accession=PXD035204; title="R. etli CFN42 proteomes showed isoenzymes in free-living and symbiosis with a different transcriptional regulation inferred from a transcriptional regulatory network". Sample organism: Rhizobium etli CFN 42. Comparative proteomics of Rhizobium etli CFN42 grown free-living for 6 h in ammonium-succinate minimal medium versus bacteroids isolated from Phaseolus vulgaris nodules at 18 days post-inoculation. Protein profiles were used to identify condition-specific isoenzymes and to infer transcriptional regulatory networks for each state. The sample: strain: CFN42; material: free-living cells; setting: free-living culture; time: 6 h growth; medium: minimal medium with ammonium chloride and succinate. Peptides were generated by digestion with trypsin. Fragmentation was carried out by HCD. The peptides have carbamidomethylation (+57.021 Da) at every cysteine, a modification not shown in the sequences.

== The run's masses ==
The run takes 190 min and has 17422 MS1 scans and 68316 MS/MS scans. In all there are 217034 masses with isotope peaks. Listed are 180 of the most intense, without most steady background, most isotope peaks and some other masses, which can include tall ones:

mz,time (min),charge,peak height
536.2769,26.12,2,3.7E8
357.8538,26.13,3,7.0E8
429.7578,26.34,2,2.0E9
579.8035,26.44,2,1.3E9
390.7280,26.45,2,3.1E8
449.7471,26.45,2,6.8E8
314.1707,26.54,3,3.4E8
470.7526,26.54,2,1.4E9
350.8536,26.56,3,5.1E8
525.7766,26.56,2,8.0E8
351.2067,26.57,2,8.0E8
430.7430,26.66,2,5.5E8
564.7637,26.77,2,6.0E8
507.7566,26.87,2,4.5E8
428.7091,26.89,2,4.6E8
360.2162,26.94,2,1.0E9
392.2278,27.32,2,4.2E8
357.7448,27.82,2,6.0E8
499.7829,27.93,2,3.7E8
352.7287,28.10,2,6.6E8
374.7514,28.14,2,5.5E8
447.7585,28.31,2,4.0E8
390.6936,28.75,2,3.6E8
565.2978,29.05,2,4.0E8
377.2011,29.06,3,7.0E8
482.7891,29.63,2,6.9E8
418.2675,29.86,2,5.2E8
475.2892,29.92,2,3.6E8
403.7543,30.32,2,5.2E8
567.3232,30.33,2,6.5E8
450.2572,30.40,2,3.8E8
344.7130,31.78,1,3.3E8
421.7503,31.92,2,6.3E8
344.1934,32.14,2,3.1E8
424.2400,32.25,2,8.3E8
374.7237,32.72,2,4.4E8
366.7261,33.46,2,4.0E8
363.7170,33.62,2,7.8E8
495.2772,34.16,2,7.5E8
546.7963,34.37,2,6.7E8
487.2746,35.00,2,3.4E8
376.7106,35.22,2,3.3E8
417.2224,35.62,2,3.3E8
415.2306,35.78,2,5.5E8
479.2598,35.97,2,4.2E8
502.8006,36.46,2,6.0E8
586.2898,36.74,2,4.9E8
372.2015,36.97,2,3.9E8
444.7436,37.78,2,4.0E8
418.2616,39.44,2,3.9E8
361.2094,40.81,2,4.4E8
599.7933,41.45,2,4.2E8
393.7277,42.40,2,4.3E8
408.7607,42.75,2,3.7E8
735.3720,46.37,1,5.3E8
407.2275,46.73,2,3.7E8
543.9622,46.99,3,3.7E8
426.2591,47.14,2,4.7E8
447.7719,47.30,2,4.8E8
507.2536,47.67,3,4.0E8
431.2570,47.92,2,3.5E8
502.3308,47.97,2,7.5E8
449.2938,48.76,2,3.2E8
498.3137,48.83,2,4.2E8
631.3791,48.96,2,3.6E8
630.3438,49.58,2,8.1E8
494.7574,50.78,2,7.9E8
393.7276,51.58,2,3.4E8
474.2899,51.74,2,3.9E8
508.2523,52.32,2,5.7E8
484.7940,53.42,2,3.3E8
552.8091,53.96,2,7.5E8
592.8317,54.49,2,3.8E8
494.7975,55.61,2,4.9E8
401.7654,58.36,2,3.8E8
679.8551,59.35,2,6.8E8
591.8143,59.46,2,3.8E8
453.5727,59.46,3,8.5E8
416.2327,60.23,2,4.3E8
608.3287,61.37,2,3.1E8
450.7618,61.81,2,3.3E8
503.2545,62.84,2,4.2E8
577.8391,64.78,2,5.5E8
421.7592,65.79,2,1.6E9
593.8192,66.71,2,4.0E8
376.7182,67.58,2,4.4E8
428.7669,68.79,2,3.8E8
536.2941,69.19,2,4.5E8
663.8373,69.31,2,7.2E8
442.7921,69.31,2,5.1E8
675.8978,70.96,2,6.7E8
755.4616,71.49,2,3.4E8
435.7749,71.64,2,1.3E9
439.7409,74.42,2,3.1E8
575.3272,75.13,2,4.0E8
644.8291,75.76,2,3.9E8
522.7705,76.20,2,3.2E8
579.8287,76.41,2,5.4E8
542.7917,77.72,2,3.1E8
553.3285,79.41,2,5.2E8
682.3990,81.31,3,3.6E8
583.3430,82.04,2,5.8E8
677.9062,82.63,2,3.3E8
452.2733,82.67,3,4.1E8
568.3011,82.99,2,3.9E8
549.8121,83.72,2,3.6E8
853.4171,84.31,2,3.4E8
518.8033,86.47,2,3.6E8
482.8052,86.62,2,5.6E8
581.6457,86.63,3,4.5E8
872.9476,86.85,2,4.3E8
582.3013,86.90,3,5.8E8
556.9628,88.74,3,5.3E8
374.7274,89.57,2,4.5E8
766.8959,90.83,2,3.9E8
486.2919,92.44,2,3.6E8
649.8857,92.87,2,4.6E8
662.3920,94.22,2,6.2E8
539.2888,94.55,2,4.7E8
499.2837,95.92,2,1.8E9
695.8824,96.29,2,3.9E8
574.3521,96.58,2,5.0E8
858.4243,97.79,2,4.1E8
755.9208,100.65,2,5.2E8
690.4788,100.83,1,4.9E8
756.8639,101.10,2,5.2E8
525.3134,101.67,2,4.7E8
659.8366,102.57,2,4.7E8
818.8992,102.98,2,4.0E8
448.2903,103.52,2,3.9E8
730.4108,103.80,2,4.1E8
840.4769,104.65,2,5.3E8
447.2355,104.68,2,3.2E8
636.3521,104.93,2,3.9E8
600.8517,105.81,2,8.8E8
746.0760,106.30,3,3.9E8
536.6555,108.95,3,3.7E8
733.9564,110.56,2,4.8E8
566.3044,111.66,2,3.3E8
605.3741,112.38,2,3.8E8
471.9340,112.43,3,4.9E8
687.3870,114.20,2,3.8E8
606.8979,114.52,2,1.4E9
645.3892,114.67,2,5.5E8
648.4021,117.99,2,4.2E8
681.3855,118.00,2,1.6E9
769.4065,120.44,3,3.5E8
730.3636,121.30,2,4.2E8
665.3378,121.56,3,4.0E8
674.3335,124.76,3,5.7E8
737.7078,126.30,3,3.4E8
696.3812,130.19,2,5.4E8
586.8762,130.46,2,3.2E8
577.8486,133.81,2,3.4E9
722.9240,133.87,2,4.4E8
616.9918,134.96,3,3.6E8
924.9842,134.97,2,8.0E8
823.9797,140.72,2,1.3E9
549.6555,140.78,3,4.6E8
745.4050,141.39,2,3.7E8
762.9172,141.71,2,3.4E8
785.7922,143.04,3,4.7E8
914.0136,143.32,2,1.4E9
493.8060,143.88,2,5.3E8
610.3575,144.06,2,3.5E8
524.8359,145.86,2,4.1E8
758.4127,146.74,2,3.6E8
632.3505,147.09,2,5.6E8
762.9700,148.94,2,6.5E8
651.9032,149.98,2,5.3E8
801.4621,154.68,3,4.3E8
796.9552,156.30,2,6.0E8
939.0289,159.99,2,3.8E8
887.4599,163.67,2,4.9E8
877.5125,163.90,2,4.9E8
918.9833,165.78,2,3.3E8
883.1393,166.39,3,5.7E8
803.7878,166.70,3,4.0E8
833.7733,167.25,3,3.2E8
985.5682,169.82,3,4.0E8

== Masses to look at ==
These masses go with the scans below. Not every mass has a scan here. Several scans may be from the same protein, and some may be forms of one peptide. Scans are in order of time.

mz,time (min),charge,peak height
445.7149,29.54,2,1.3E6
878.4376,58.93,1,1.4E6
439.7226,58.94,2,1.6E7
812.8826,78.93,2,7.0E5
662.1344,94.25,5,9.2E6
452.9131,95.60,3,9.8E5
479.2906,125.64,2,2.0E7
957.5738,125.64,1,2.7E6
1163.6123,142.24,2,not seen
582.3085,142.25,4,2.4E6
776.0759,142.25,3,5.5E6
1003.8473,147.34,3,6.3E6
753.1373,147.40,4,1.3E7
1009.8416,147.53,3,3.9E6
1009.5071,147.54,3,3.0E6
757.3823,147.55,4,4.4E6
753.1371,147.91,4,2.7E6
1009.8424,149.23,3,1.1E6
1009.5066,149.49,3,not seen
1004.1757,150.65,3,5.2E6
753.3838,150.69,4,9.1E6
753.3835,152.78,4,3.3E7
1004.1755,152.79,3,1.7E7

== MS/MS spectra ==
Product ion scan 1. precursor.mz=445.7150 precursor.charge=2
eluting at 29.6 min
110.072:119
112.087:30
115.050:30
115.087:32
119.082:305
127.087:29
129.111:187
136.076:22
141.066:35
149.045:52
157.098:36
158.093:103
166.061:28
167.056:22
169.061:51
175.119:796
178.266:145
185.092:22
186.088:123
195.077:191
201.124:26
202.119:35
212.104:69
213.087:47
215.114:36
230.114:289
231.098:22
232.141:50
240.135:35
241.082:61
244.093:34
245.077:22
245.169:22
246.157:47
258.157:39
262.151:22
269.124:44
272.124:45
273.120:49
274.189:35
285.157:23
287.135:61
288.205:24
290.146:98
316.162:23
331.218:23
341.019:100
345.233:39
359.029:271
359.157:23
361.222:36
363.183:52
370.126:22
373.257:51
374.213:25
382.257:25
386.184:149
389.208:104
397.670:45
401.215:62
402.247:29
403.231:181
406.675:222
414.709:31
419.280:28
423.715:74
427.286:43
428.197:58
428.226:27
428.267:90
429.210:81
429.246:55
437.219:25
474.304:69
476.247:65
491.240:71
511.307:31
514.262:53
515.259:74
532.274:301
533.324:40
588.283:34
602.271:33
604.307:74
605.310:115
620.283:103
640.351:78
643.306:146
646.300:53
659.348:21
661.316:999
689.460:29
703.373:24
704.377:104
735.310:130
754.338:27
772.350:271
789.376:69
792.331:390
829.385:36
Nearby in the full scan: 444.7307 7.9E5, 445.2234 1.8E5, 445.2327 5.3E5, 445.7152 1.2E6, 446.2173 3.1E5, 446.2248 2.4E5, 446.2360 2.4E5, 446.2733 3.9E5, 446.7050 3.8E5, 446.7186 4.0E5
Ranked matches:
  TQEELDR (0.98)
Identified fragments: y5+ (661.316), y1+ (175.119), y4+ (532.274), b2+ (230.114), y6-NH3+ (772.350), y3+ (403.231), y6-H2O++ (386.184), y5-H2O+ (643.306), y1-NH3+ (158.093), y2+ (290.146), b2-H2O+ (212.104), y6+ (789.376), y4-H2O+ (514.262), y2-NH3+ (273.120), b2-NH3+ (213.087), a2+ (202.119), Imm-R-NH3 (112.087), b3+ (359.157)
Probable second peptide in the scan: VGDEQMGR (2+, m/z 446.20): b2+ (157.098), y2+ (232.141), b3+ (272.124), y3+ (363.183), y4+ (491.240), y5+ (620.283), y6+ (735.310), y7+ (792.331)

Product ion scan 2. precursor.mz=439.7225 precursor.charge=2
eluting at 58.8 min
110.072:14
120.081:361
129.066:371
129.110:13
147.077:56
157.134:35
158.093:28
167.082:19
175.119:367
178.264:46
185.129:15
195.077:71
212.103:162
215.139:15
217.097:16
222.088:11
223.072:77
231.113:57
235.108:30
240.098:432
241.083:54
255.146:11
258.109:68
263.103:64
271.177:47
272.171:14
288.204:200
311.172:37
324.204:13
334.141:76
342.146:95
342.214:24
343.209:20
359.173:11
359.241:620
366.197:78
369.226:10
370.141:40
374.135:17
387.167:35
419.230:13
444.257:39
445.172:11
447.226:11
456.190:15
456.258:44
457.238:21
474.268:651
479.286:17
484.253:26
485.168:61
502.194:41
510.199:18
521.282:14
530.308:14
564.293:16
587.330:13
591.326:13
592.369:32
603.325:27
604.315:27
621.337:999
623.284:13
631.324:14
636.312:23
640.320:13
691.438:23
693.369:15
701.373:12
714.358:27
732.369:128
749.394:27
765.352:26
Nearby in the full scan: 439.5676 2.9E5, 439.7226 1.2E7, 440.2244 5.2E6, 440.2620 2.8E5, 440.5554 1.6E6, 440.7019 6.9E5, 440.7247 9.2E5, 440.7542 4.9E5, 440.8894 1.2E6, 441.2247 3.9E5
Ranked matches:
  EQFDAIR (0.98)
Identified fragments: y5+ (621.337), y4+ (474.268), y3+ (359.241), b2-H2O+ (240.098), y1+ (175.119), Imm-F (120.081), y2+ (288.204), y6-NH3+ (732.369), y6-H2O++ (366.197), int. FDA (334.141), b2+ (258.109), int. FD (263.103), b2-NH3+ (241.083), y2-NH3+ (271.177), y4-H2O+ (456.258), b4-H2O+ (502.194), y5++ (311.172), int. AI-CO (157.134), b3-H2O+ (387.167), int. FD-CO (235.108), y1-NH3+ (158.093), y5-NH3+ (604.315), y5-H2O+ (603.325), y6+ (749.394), y3-NH3+ (342.214), y4-NH3+ (457.238), int. AI (185.129), int. FDAI (447.226)

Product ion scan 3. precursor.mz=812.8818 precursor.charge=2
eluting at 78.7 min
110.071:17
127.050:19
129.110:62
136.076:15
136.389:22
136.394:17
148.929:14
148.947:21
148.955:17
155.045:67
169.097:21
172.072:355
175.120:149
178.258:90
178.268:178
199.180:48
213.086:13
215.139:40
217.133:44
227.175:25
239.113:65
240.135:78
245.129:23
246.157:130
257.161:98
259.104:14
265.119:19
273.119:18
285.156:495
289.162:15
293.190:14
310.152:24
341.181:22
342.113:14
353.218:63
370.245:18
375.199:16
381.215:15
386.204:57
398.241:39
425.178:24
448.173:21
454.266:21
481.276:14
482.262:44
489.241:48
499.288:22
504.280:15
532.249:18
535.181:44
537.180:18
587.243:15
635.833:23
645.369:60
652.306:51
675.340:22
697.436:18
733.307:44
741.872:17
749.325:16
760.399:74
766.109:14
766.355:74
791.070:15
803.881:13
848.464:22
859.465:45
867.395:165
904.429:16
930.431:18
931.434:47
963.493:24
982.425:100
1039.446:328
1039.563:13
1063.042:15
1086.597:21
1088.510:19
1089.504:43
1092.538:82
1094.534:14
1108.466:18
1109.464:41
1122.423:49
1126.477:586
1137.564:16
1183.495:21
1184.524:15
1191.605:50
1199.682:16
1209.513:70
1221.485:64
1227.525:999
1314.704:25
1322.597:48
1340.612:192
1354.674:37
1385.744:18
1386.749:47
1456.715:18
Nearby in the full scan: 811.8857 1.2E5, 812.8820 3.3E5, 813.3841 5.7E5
Ranked matches:
  GNLLTSGDTNYNEAR (0.99)
Identified fragments: y11+ (1227.525), y10+ (1126.477), b3+ (285.156), b2+ (172.072), y9+ (1039.446), y12+ (1340.612), y7+ (867.395), y1+ (175.120), y2+ (246.157), y8+ (982.425), a3+ (257.161), y6+ (766.355), y11-H2O+ (1209.513), b2-NH3+ (155.045), y5+ (652.306), int. LL-CO (199.180), y12-H2O+ (1322.597), y4+ (489.241), b5-NH3+ (482.262), int. LT (215.139), b4+ (398.241), int. LL (227.175), b5+ (499.288), a4+ (370.245), y10-H2O+ (1108.466), y6-NH3+ (749.325), y3+ (375.199), b4-NH3+ (381.215), Imm-Y (136.076), b5-H2O+ (481.276), precursor-H2O++ (803.881)

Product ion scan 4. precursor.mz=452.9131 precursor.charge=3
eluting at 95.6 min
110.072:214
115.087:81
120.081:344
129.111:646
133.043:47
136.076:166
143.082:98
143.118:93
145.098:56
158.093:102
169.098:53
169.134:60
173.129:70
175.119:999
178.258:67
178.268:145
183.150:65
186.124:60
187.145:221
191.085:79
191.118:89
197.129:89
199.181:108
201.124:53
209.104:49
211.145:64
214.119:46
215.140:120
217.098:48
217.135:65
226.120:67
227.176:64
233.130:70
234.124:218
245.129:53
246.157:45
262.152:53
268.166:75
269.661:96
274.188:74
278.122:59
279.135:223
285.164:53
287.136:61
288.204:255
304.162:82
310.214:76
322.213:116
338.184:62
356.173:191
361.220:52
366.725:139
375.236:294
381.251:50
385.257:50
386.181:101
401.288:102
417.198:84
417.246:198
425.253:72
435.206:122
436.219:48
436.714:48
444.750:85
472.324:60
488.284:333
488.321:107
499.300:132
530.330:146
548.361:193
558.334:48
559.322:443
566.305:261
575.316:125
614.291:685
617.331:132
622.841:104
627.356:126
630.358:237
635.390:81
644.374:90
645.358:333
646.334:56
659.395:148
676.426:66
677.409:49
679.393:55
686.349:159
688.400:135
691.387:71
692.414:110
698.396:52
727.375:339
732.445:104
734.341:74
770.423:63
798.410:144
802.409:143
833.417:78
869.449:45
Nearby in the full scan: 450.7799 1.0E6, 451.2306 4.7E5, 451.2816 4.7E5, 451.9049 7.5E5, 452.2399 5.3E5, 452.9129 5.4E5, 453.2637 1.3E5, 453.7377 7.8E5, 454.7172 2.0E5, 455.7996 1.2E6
Ranked matches:
  RNDIDLAAAIER (0.99)
Identified fragments: y1+ (175.119), b5+ (614.291), y5+ (559.322), b6+ (727.375), y4+ (488.284), y6+ (630.358), y3+ (417.246), b7+ (798.410), y1-NH3+ (158.093), b3+ (386.181), y2+ (304.162), y2-NH3+ (287.136), int. AAA (214.119), b8+ (869.449)

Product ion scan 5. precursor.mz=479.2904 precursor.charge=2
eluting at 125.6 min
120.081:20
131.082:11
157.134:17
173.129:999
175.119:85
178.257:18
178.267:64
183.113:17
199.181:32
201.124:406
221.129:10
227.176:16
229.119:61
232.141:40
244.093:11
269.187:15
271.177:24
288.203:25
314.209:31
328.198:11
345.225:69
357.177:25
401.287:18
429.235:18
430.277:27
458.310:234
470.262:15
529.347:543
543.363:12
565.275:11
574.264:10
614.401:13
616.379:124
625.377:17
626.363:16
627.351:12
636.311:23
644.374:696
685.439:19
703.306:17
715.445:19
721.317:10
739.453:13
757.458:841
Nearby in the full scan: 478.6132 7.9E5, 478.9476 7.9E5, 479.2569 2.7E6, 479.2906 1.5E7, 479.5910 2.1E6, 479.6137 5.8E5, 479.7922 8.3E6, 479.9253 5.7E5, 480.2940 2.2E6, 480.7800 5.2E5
Ranked matches:
  SLLDAGLIR (0.99)
Identified fragments: a2+ (173.129), y7+ (757.458), y6+ (644.374), y5+ (529.347), b2+ (201.124), y4+ (458.310), y1+ (175.119), int. LD (229.119), int. LL-CO (199.181), b3+ (314.209), y2+ (288.203), int. LDAG (357.177), y2-NH3+ (271.177), b4+ (429.235), y3+ (401.287), b2-H2O+ (183.113), y6-H2O+ (626.363), int. LL (227.176), y7-H2O+ (739.453), y6-NH3+ (627.351), int. DAG (244.093)
Probable second peptide in the scan: HIAENALAALGVVR (3+, m/z 478.61): y4+ (430.277), y5+ (543.363), b5+ (565.275), y6+ (614.401), b6+ (636.311), y7+ (685.439)

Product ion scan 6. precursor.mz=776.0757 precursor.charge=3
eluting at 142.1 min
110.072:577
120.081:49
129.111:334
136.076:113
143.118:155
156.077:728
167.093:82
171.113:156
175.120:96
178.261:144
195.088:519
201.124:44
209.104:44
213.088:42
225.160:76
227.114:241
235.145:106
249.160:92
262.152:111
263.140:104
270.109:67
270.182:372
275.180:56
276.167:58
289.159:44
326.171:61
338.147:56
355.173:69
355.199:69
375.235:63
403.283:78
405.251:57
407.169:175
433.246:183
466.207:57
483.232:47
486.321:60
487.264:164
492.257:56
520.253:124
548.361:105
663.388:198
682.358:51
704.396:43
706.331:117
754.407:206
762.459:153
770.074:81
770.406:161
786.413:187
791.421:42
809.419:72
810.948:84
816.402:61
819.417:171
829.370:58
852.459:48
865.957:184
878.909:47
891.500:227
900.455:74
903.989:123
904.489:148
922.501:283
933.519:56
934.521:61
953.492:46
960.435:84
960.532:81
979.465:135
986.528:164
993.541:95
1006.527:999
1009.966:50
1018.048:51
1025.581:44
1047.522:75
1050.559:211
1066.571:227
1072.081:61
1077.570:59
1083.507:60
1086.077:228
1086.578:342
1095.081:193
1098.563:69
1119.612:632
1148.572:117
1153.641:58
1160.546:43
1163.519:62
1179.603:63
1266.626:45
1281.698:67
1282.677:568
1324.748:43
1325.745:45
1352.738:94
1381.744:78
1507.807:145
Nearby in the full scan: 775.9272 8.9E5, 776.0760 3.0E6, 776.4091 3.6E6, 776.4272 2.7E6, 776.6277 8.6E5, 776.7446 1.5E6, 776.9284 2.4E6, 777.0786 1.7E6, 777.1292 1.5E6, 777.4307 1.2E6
Ranked matches:
  HGPDIWLPVGRPEYLIQQAH (0.99)
Identified fragments: y1+ (156.077), Imm-H (110.072), b2+ (195.088), y19-NH3++ (1086.578), b16++ (922.501), y2+ (227.114), b19++ (1086.077), y18++ (1066.571), b18++ (1050.559), y13++ (754.407), y19++ (1095.081), b15++ (865.957), b4+ (407.169), b7+ (819.417), b17++ (986.528), precursor-NH3+++ (770.406), y15++ isotope (904.489), y13+ (1507.807), b5+ (520.253), y15++ (903.989), b6+ (706.331), Imm-Y (136.076), y14++ (810.948), a2+ (167.093), precursor-H2O+++ (770.074), y16++ (960.532), b14++ (809.419), y3+ (355.173), y9+ (1098.563), int. GPD (270.109), int. PDI (326.171), b19-NH3++ (1077.570), y4-NH3+ (466.207), y3-NH3+ (338.147), y8-H2O++ (492.257), y17++ (1018.048), y4+ (483.232), y2-H2O+ (209.104), a7+ (791.421), int. PD (213.088)

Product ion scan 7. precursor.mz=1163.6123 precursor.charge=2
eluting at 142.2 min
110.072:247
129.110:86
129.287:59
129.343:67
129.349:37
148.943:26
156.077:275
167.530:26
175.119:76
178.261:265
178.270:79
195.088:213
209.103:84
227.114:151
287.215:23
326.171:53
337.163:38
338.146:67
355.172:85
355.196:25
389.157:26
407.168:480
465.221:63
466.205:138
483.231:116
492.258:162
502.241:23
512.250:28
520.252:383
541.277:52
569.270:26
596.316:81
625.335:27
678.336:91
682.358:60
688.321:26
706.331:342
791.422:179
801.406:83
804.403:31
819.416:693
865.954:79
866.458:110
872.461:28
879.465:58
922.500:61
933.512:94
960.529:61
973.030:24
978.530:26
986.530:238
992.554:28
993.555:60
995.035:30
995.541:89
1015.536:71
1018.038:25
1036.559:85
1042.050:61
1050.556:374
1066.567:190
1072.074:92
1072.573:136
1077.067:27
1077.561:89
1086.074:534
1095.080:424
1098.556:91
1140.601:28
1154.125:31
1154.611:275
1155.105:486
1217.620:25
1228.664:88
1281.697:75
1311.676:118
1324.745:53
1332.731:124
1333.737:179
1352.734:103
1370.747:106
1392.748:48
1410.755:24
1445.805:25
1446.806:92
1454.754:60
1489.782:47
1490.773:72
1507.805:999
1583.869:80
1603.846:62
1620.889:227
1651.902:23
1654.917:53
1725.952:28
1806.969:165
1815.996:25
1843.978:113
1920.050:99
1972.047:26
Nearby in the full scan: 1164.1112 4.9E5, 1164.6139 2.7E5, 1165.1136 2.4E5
Same neutral mass as scan 6, at another charge and at about the same time. Recurring here: that scan's y3+, y4+, y9+, y13+, y16++, y17++, y18++ and y19++.
Ranked matches:
  HGPDIWLPVGRPEYLIQQAH (0.99)
Identified fragments: y13+ (1507.805), b7+ (819.416), b19++ (1086.074), precursor-NH3++ (1155.105), b4+ (407.168), y19++ (1095.080), b5+ (520.252), b18++ (1050.556), b6+ (706.331), precursor-H2O++ (1154.611), y1+ (156.077), Imm-H (110.072), b17++ (986.530), y14+ (1620.889), b2+ (195.088), y18++ (1066.567), a7+ (791.422), y15+ (1806.969), a5+ (492.258), y2+ (227.114), y4-NH3+ (466.205), y11+ (1311.676), y4+ (483.231), b16+ (1843.978), b15++ isotope (866.458), y16+ (1920.050), y9+ (1098.556), a6+ (678.336), b19-NH3++ (1077.561), b11+ (1228.664), y3+ (355.172), y2-H2O+ (209.103), b7-H2O+ (801.406), y5+ (596.316), b15++ (865.954), y13-NH3+ (1490.773), b9+ (1015.536), y3-NH3+ (338.146), y4-H2O+ (465.221), y16++ (960.529), b18-NH3++ (1042.050), b16++ (922.500), b13+ (1454.754), int. PDI (326.171), y12-H2O+ (1392.748), y13-H2O+ (1489.782), y3-H2O+ (337.163), y7+ (872.461), int. PDIW (512.250), int. PDIWL (625.335), b19-H2O++ (1077.067), b17+ (1972.047), b4-H2O+ (389.157), b6-H2O+ (688.321), y17++ (1018.038), a16+ (1815.996), y12+ (1410.755), b5-H2O+ (502.241)

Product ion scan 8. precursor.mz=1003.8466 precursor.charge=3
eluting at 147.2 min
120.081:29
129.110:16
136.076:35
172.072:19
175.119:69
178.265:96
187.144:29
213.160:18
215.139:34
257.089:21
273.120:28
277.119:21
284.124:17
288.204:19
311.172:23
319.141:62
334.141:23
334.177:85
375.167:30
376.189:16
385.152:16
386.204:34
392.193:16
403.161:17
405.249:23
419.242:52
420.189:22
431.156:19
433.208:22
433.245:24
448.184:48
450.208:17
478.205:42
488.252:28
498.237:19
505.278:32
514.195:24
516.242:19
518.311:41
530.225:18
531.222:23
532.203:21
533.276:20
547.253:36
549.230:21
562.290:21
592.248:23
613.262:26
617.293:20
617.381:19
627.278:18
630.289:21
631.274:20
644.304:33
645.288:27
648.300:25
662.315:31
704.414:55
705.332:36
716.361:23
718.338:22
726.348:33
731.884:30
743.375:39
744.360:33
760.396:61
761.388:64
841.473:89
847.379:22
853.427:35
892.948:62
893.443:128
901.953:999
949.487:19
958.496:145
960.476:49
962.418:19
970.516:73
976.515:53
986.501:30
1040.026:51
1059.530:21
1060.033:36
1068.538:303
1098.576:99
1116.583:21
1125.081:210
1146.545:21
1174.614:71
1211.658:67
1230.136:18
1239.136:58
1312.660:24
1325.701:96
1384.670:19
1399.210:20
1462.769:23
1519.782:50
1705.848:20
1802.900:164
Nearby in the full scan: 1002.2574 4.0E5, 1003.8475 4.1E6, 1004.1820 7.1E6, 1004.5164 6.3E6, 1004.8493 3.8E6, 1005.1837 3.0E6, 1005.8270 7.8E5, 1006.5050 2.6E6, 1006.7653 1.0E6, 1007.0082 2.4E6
Ranked matches:
  LTNGFEVIGYIPGEGHNLQEHSVVMIR (0.99)
Identified fragments: y16++ (901.953), y19++ (1068.538), y20++ (1125.081), y16+ (1802.900), y17++ (958.496), y16-NH3++ (893.443), y9+ (1098.576), y11+ (1325.701), y7+ (841.473), int. IGY (334.177), y8+ (970.516), y21++ (1174.614), y1+ (175.119), y10+ (1211.658), b7+ (761.388), y16-H2O++ (892.948), int. NGF (319.141), y13++ (760.396), y22++ (1239.136), y6+ (704.414), y3+ (419.242), y18++ (1040.026), y13+ (1519.782), int. NGFE (448.184), int. PGEGH (478.205), y4+ (518.311), b7-H2O+ (743.375), y19-NH3++ (1060.033), Imm-Y (136.076), y15++ (853.427), b2+ (215.139), b4+ (386.204), b7-NH3+ (744.360), b6-H2O+ (644.304), a5+ (505.278), b6+ (662.315), y12++ (731.884), Imm-F (120.081), a2+ (187.144), int. TNG (273.120), b6-NH3+ (645.288), y23++ (1312.660), int. VIGY (433.245), int. PGEGHN (592.248), y12+ (1462.769), b3-H2O+ (311.172), int. GFE (334.141), int. GFEV (433.208), int. TNGF (420.189), int. FE (277.119), y19-H2O++ (1059.530), b5+ (533.276), y15+ (1705.848), y5+ (617.381), y2+ (288.204), b5-NH3+ (516.242), y17-H2O++ (949.487), int. NG (172.072), y22-H2O++ (1230.136), int. VI (213.160), int. PGE (284.124), int. FEV (376.189)

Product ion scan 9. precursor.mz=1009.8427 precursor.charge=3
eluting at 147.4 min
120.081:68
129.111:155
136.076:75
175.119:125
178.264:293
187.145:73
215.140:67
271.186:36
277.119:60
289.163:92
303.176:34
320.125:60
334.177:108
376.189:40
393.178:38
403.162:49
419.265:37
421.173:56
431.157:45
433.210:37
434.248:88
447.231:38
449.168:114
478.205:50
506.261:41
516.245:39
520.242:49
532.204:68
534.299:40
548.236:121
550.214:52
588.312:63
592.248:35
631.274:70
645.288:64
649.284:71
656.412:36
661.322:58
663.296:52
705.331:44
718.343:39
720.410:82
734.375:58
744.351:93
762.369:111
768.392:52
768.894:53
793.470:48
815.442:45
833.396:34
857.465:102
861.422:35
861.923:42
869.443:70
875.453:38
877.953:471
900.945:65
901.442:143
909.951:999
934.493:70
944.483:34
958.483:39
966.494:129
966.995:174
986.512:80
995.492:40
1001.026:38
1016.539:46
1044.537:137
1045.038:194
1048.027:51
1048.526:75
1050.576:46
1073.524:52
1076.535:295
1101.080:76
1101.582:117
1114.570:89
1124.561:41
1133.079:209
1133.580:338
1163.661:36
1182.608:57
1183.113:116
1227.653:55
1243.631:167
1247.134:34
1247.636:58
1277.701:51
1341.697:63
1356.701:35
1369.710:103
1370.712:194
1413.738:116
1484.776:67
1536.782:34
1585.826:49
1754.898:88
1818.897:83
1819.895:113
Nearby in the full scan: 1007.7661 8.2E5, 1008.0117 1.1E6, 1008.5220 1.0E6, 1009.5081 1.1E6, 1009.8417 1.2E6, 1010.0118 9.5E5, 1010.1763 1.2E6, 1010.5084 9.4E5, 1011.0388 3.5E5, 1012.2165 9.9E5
Ranked matches:
  LTN[Deamidated]GFEVIGYIPGEGHNLQEHSVVM[Oxidation]IR with an M+1 precursor (0.90)
Identified fragments: y16++ (909.951), y16-CH4SO++ (877.953), y20++ isotope (1133.580), y19++ (1076.535), y20++ (1133.079), y19-CH4SO++ isotope (1045.038), y17++ isotope (966.995), y16-NH3++ (901.442), y19-CH4SO++ (1044.537), y17++ (966.494), y1+ (175.119), y20-CH4SO++ isotope (1101.582), y21++ isotope (1183.113), int. N[Deamidated]GFE (449.168), y16+ isotope (1819.895), b7+ (762.369), int. IGY (334.177), y7+ (857.465), b7-H2O+ (744.351), y9+ (1114.570), y16-CH4SO+ (1754.898), y16+ (1818.897), y6+ (720.410), y8+ (986.512), y20-CH4SO++ (1101.080), y18++ isotope (1048.526), Imm-Y (136.076), a2+ (187.145), y17-CH4SO++ (934.493), Imm-F (120.081), b2+ (215.140), y16-H2O++ (900.945), b6-H2O+ (645.288), y11+ (1341.697), int. N[Deamidated]GF (320.125), a7+ (734.375), y22++ isotope (1247.636), y21++ (1182.608), int. TN[Deamidated]GF (421.173), y10+ (1227.653), y13++ isotope (768.894), b6+ (663.296), y13++ (768.392), y18++ (1048.027), y11-CH4SO+ (1277.701), int. PGEGH (478.205), y7-CH4SO+ (793.470), y9-CH4SO+ (1050.576), y15++ isotope (861.923), y20-NH3++ (1124.561), int. FEV (376.189), b5-H2O+ (516.245), b8+ (875.453), int. GFEV (433.210), y10-CH4SO+ (1163.661), y6-CH4SO+ (656.412), int. PGEGHN (592.248), y15++ (861.422), y22++ (1247.134)

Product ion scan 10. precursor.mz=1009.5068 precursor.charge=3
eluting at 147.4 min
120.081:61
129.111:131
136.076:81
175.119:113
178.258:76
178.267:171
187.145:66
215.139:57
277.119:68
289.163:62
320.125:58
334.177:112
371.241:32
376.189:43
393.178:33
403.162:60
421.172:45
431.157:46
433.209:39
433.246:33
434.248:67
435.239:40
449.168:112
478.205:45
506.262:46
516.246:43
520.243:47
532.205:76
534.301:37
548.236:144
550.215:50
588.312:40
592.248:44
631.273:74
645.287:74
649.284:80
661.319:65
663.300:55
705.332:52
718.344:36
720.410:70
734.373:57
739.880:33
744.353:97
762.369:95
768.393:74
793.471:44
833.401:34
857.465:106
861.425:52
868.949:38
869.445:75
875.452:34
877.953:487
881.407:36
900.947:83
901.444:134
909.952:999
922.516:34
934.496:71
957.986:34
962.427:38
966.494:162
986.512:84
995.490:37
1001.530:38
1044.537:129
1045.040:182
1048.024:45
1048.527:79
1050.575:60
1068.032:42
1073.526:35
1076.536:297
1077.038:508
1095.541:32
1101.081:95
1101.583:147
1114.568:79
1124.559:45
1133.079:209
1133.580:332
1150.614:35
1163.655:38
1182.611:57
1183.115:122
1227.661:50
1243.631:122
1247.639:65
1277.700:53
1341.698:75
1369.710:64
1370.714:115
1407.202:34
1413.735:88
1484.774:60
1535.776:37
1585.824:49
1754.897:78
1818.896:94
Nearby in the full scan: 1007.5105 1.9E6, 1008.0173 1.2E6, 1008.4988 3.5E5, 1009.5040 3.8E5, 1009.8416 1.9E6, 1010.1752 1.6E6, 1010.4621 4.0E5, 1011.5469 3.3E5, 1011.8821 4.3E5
Ranked matches:
  LTN[Deamidated]GFEVIGYIPGEGHNLQEHSVVM[Oxidation]IR (0.90)
Identified fragments: y16++ (909.952), y19++ isotope (1077.038), y16-CH4SO++ (877.953), y20++ isotope (1133.580), y19++ (1076.536), y20++ (1133.079), y19-CH4SO++ isotope (1045.040), y17++ (966.494), y20-CH4SO++ isotope (1101.583), y16-NH3++ (901.444), y19-CH4SO++ (1044.537), y21++ isotope (1183.115), y1+ (175.119), int. IGY (334.177), int. N[Deamidated]GFE (449.168), y7+ (857.465), b7-H2O+ (744.353), y20-CH4SO++ (1101.081), b7+ (762.369), y16+ (1818.896), y8+ (986.512), y16-H2O++ (900.947), Imm-Y (136.076), y18++ isotope (1048.527), y9+ (1114.568), y16-CH4SO+ (1754.897), y11+ (1341.698), y13++ (768.393), b6-H2O+ (645.287), y17-CH4SO++ (934.496), y6+ (720.410), int. FE (277.119), a2+ (187.145), Imm-F (120.081), y9-CH4SO+ (1050.575), int. N[Deamidated]GF (320.125), a7+ (734.373), y21++ (1182.611), b2+ (215.139), b6+ (663.300), y11-CH4SO+ (1277.700), y15++ (861.425), y10+ (1227.661), int. TN[Deamidated]GF (421.172), y20-NH3++ (1124.559), int. PGEGH (478.205), y18++ (1048.024), int. PGEGHN (592.248), y7-CH4SO+ (793.471), b5-H2O+ (516.246), int. FEV (376.189), y19-NH3++ (1068.032), y3+ (435.239), int. GFEV (433.209), y10-CH4SO+ (1163.655), y13+ (1535.776), y21-CH4SO++ (1150.614), y8-CH4SO+ (922.516), y17-NH3++ (957.986), b8+ (875.452), int. VIGY (433.246), y12++ (739.880), b10+ (1095.541), y3-CH4SO+ (371.241)

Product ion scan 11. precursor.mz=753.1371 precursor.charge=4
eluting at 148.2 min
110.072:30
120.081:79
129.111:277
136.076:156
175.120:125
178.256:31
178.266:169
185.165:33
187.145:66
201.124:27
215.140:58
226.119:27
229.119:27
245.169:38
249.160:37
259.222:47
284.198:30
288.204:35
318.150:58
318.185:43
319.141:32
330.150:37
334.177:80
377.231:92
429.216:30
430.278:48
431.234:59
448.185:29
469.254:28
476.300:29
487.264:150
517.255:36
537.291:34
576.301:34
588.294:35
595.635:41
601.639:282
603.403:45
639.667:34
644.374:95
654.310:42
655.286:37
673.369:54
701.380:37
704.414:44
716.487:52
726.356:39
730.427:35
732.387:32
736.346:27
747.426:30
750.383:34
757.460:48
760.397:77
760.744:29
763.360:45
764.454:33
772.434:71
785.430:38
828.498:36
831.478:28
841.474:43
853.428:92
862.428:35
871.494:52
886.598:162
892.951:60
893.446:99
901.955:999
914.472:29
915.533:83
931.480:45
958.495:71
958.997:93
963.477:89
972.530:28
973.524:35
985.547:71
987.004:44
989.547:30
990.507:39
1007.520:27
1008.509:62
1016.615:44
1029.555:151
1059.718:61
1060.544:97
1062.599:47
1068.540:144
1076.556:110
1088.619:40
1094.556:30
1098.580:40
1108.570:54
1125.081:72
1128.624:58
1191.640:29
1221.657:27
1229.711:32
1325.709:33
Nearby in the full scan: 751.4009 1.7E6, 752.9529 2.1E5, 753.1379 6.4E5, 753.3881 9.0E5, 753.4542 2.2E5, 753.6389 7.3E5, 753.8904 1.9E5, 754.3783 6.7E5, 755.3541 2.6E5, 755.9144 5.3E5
The same neutral mass as scan 8, at another charge. Recurring here: scan 8's y9+, y11+, y13++, y15++, y16++, y17++, y19++ and y20++.
Ranked matches:
  LTNGFEVIGYIPGEGHNLQEHSVVMIR (0.99)
Identified fragments: y16++ (901.955), y16+++ (601.639), Imm-Y (136.076), y19++ (1068.540), y1+ (175.120), y16-NH3++ (893.446), y17++ isotope (958.997), y15++ (853.428), int. IGY (334.177), Imm-F (120.081), y13++ (760.397), y20++ (1125.081), y17++ (958.495), a2+ (187.145), y16-H2O++ (892.951), int. GYIP (431.234), b2+ (215.140), y6+ (704.414), y7+ (841.474), y9+ (1098.580), y2+ (288.204), y11+ (1325.709), int. NGF (319.141), Imm-H (110.072), b10+ (1094.556), b9-NH3+ (914.472), int. NGFE (448.185), int. EV-CO (201.124), int. EV (229.119)

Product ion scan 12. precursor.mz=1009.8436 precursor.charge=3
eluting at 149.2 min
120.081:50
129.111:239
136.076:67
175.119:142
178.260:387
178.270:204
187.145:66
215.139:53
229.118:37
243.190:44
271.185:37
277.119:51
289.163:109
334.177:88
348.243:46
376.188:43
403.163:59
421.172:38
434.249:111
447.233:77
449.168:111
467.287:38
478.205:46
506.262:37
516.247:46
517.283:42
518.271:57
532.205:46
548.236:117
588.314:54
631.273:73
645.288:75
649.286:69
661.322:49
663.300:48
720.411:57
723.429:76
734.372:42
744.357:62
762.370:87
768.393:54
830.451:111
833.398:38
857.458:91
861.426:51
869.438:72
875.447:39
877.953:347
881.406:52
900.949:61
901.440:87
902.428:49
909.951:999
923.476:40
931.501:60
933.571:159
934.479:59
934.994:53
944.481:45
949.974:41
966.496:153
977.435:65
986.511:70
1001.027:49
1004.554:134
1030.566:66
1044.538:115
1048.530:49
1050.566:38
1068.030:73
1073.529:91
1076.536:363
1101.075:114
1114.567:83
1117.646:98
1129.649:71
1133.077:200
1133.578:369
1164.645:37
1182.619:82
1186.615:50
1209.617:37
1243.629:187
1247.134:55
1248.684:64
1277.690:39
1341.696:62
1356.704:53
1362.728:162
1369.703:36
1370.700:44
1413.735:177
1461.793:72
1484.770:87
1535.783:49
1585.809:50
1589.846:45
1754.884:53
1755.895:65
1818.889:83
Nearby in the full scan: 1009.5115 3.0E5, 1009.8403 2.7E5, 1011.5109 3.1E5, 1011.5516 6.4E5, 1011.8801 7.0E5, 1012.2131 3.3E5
Ranked matches:
  LTN[Deamidated]GFEVIGYIPGEGHNLQEHSVVM[Oxidation]IR with an M+1 precursor (0.90)
Identified fragments: y16++ (909.951), y20++ isotope (1133.578), y19++ (1076.536), y16-CH4SO++ (877.953), y20++ (1133.077), y17++ (966.496), y1+ (175.119), y19-CH4SO++ (1044.538), y20-CH4SO++ (1101.075), int. N[Deamidated]GFE (449.168), int. IGY (334.177), y16-NH3++ (901.440), b7+ (762.370), y9+ (1114.567), y16+ (1818.889), y21++ (1182.619), b6-H2O+ (645.288), y19-NH3++ (1068.030), y8+ (986.511), Imm-Y (136.076), a2+ (187.145), b7-H2O+ (744.357), y11+ (1341.696), y16-H2O++ (900.949), y6+ (720.411), y22++ (1247.134), y13++ (768.393), b2+ (215.139), y15++ (861.426), Imm-F (120.081), y13+ (1535.783), b6+ (663.300), int. PGEGH (478.205), b5-H2O+ (516.247), int. FEV (376.188), a7+ (734.372), y4-NH3+ (517.283), y11-CH4SO+ (1277.690), b8+ (875.447), int. TN[Deamidated]GF (421.172), y9-CH4SO+ (1050.566)

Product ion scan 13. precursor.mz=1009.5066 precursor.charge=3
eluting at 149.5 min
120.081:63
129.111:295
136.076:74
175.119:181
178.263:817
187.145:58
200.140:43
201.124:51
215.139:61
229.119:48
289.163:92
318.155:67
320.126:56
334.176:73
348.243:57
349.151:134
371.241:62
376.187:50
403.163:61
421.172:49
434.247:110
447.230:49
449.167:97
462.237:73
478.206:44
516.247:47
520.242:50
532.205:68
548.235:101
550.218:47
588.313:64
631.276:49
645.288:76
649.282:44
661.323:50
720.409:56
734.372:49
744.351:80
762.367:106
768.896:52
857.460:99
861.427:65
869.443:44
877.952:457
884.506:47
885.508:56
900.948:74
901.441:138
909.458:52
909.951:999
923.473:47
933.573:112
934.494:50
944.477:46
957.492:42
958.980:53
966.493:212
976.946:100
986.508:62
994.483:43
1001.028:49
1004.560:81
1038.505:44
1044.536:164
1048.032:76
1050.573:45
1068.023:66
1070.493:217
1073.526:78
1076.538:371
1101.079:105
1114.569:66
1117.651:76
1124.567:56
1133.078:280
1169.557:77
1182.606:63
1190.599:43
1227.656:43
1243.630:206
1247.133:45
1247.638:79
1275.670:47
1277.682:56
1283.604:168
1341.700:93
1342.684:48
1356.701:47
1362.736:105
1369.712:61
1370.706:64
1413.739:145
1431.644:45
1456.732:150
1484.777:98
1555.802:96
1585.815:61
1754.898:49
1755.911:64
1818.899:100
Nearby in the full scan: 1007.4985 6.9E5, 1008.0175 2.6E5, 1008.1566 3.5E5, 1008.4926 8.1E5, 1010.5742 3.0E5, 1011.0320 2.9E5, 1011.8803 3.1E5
Same precursor as scan 10, but 2 min later. Shared peaks include scan 10's y15++, y16+, y16++, y17++, y18++, y19++, y20++ and y21++.
Ranked matches:
  LTN[Deamidated]GFEVIGYIPGEGHNLQEHSVVM[Oxidation]IR (0.95)
Identified fragments: y16++ (909.951), y16-CH4SO++ (877.952), y19++ (1076.538), y20++ (1133.078), y17++ (966.493), y1+ (175.119), y19-CH4SO++ (1044.536), y16-NH3++ (901.441), b7+ (762.367), y20-CH4SO++ (1101.079), y16+ (1818.899), y7+ (857.460), int. N[Deamidated]GFE (449.167), y11+ (1341.700), b7-H2O+ (744.351), y22++ isotope (1247.638), b6-H2O+ (645.288), y18++ (1048.032), Imm-Y (136.076), y16-H2O++ (900.948), int. IGY (334.176), y19-NH3++ (1068.023), y9+ (1114.569), y15++ (861.427), y16-CH4SO+ isotope (1755.911), y21++ (1182.606), Imm-F (120.081), y8+ (986.508), y3-CH4SO+ (371.241), b2+ (215.139), a2+ (187.145), y20-NH3++ (1124.567), y6+ (720.409), int. N[Deamidated]GF (320.126), y17-CH4SO++ (934.494), int. FEV (376.187), int. TN[Deamidated]GF (421.172), a7+ (734.372), y16-CH4SO+ (1754.898), b5-H2O+ (516.247), y22++ (1247.133), y9-CH4SO+ (1050.573), int. PGEGH (478.206), y10+ (1227.656), y17-H2O++ (957.492)

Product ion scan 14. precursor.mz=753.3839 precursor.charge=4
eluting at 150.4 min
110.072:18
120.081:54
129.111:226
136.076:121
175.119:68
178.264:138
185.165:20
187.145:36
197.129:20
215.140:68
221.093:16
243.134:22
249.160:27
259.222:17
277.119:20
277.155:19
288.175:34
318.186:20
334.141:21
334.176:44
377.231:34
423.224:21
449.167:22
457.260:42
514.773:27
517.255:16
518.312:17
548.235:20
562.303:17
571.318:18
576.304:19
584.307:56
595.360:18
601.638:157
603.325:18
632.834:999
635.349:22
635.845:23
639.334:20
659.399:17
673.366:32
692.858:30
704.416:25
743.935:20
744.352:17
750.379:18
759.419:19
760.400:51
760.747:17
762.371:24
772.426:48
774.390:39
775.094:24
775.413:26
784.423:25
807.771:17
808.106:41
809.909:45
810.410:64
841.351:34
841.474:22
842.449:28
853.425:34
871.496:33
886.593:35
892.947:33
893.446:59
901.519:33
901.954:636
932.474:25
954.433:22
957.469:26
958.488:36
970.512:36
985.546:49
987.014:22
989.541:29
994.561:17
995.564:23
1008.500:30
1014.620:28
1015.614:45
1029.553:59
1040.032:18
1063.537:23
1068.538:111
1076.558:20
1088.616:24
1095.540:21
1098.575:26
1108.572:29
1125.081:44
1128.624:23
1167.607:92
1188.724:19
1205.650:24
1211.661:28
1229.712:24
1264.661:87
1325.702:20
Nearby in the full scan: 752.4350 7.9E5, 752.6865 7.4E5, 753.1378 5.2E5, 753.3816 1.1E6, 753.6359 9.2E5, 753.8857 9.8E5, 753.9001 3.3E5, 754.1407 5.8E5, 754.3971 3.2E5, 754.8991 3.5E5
Against scan 11, the neutral mass is about 0.99 Da heavier. The peaks in common include scan 11's y11+, y13++, y15++, y16++, y16+++, y17++, y19++ and y20++. Shifted by that mass: that scan's b10+ to 1095.540.
Ranked matches:
  LTN[Deamidated]GFEVIGYIPGEGHNLQEHSVVMIR (0.90)
Identified fragments: y16++ (901.954), y16+++ (601.638), Imm-Y (136.076), y19++ (1068.538), y1+ (175.119), b2+ (215.140), y16-NH3++ (893.446), Imm-F (120.081), y13++ (760.400), y20++ (1125.081), int. IGY (334.176), y8+ (970.512), y17++ (958.488), a2+ (187.145), y15++ (853.425), y16-H2O++ (892.947), y10+ (1211.661), y9+ (1098.575), y6+ (704.416), b9+ (932.474), b7+ (762.371), int. N[Deamidated]GFE (449.167), y7+ (841.474), b10+ (1095.540), int. GFE (334.141), y17+++ (639.334), y11+ (1325.702), b2-H2O+ (197.129), y18++ (1040.032), Imm-H (110.072), y4+ (518.312), b7-H2O+ (744.352)

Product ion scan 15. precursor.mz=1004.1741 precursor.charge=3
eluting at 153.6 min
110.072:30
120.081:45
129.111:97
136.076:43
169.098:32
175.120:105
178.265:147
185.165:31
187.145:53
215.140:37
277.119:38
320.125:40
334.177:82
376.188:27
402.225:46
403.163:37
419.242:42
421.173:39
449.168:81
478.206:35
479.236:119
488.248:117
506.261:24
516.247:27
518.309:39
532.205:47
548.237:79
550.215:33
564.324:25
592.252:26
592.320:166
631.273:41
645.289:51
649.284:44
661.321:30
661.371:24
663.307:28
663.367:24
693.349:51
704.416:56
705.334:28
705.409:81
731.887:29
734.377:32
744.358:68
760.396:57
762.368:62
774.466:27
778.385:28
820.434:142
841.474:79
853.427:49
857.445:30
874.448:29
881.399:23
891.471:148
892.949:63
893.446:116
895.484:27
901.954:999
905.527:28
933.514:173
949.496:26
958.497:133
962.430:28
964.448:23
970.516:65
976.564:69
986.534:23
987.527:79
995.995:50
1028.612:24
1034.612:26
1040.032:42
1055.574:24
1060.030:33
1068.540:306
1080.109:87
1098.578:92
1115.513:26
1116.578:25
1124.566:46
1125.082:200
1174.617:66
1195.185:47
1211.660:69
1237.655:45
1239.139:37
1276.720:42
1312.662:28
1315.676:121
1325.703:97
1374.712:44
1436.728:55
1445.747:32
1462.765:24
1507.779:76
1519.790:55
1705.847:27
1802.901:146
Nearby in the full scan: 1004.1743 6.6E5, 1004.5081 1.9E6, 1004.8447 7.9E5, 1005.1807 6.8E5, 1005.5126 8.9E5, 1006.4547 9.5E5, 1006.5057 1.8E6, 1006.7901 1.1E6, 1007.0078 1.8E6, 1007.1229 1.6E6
Same neutral mass as scan 14, at another charge, but 3 min later. Recurring here: that scan's y11+, y13++, y15++, y16++, y17++, y18++, y19++ and y20++.
Ranked matches:
  LTN[Deamidated]GFEVIGYIPGEGHNLQEHSVVMIR (0.95)
Identified fragments: y16++ (901.954), y19++ (1068.540), y20++ (1125.082), y16+ (1802.901), y17++ (958.497), y16-NH3++ (893.446), y1+ (175.120), y11+ (1325.703), y9+ (1098.578), int. IGY (334.177), int. N[Deamidated]GFE (449.168), y7+ (841.474), y10+ (1211.660), b7-H2O+ (744.358), y21++ (1174.617), y8+ (970.516), y16-H2O++ (892.949), b7+ (762.368), y13++ (760.396), y6+ (704.416), y13+ (1519.790), a2+ (187.145), b6-H2O+ (645.289), y15++ (853.427), Imm-F (120.081), Imm-Y (136.076), y18++ (1040.032), y3+ (419.242), int. N[Deamidated]GF (320.125), int. TN[Deamidated]GF (421.173), y4+ (518.309), int. FE (277.119), b2+ (215.140), y22++ (1239.139), int. PGEGH (478.206), y19-NH3++ (1060.030), a7+ (734.377), y12-NH3+ (1445.747), Imm-H (110.072), b8-H2O+ (857.445), y12++ (731.887), y23++ (1312.662), b5-H2O+ (516.247), int. FEV (376.188), y15+ (1705.847), y17-H2O++ (949.496), int. PGEGHN (592.252), y20-NH3++ (1116.578), y12+ (1462.765)

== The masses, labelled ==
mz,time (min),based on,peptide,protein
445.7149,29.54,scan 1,TQEELDR,Hypothetical conserved protein (Q2KBN0)
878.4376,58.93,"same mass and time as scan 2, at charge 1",EQFDAIR,Probable oxidoreductase protein (Q2KD16)
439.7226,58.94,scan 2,EQFDAIR,Probable oxidoreductase protein (Q2KD16)
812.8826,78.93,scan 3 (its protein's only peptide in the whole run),GNLLTSGDTNYNEAR,Probable FAD-dependent oxidoreductase protein (Q2K7Q2) (rests on one peptide)
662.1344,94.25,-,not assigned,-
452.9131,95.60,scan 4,RNDIDLAAAIER,Hypothetical conserved protein (Q2KBN0)
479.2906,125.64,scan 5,SLLDAGLIR,Probable oxidoreductase protein (Q2KD16)
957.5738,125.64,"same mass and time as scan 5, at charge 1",SLLDAGLIR,Probable oxidoreductase protein (Q2KD16)
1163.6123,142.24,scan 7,HGPDIWLPVGRPEYLIQQAH,Probable oxidoreductase protein (Q2KD16)
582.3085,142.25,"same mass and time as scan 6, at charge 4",HGPDIWLPVGRPEYLIQQAH,Probable oxidoreductase protein (Q2KD16)
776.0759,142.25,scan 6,HGPDIWLPVGRPEYLIQQAH,Probable oxidoreductase protein (Q2KD16)
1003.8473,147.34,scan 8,LTNGFEVIGYIPGEGHNLQEHSVVMIR,rpsL
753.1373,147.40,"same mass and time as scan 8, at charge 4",LTNGFEVIGYIPGEGHNLQEHSVVMIR,rpsL
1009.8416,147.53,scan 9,LTN[Deamidated]GFEVIGYIPGEGHNLQEHSVVM[Oxidation]IR with an M+1 precursor,rpsL
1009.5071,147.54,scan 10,LTN[Deamidated]GFEVIGYIPGEGHNLQEHSVVM[Oxidation]IR,rpsL
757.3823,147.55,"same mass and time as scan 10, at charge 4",LTN[Deamidated]GFEVIGYIPGEGHNLQEHSVVM[Oxidation]IR,rpsL
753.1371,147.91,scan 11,LTNGFEVIGYIPGEGHNLQEHSVVMIR,rpsL
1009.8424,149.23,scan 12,LTN[Deamidated]GFEVIGYIPGEGHNLQEHSVVM[Oxidation]IR with an M+1 precursor,rpsL
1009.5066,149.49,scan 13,LTN[Deamidated]GFEVIGYIPGEGHNLQEHSVVM[Oxidation]IR,rpsL
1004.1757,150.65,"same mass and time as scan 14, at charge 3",LTN[Deamidated]GFEVIGYIPGEGHNLQEHSVVMIR,rpsL
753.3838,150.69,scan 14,LTN[Deamidated]GFEVIGYIPGEGHNLQEHSVVMIR,rpsL
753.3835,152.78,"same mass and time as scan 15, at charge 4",LTN[Deamidated]GFEVIGYIPGEGHNLQEHSVVMIR,rpsL
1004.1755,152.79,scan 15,LTN[Deamidated]GFEVIGYIPGEGHNLQEHSVVMIR,rpsL

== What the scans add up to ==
- Scans 1 and 4: 2 peptides of Hypothetical conserved protein (RHE_CH00945, Q2KBN0). These scans cover residues 57-63 and 82-93 of its 105 residues.
- Scans 2, 5, 6 and 7: 3 peptides of Probable oxidoreductase protein (RHE_CH00449, Q2KD16). These scans cover residues 97-116 and 143-158 of its 293 residues.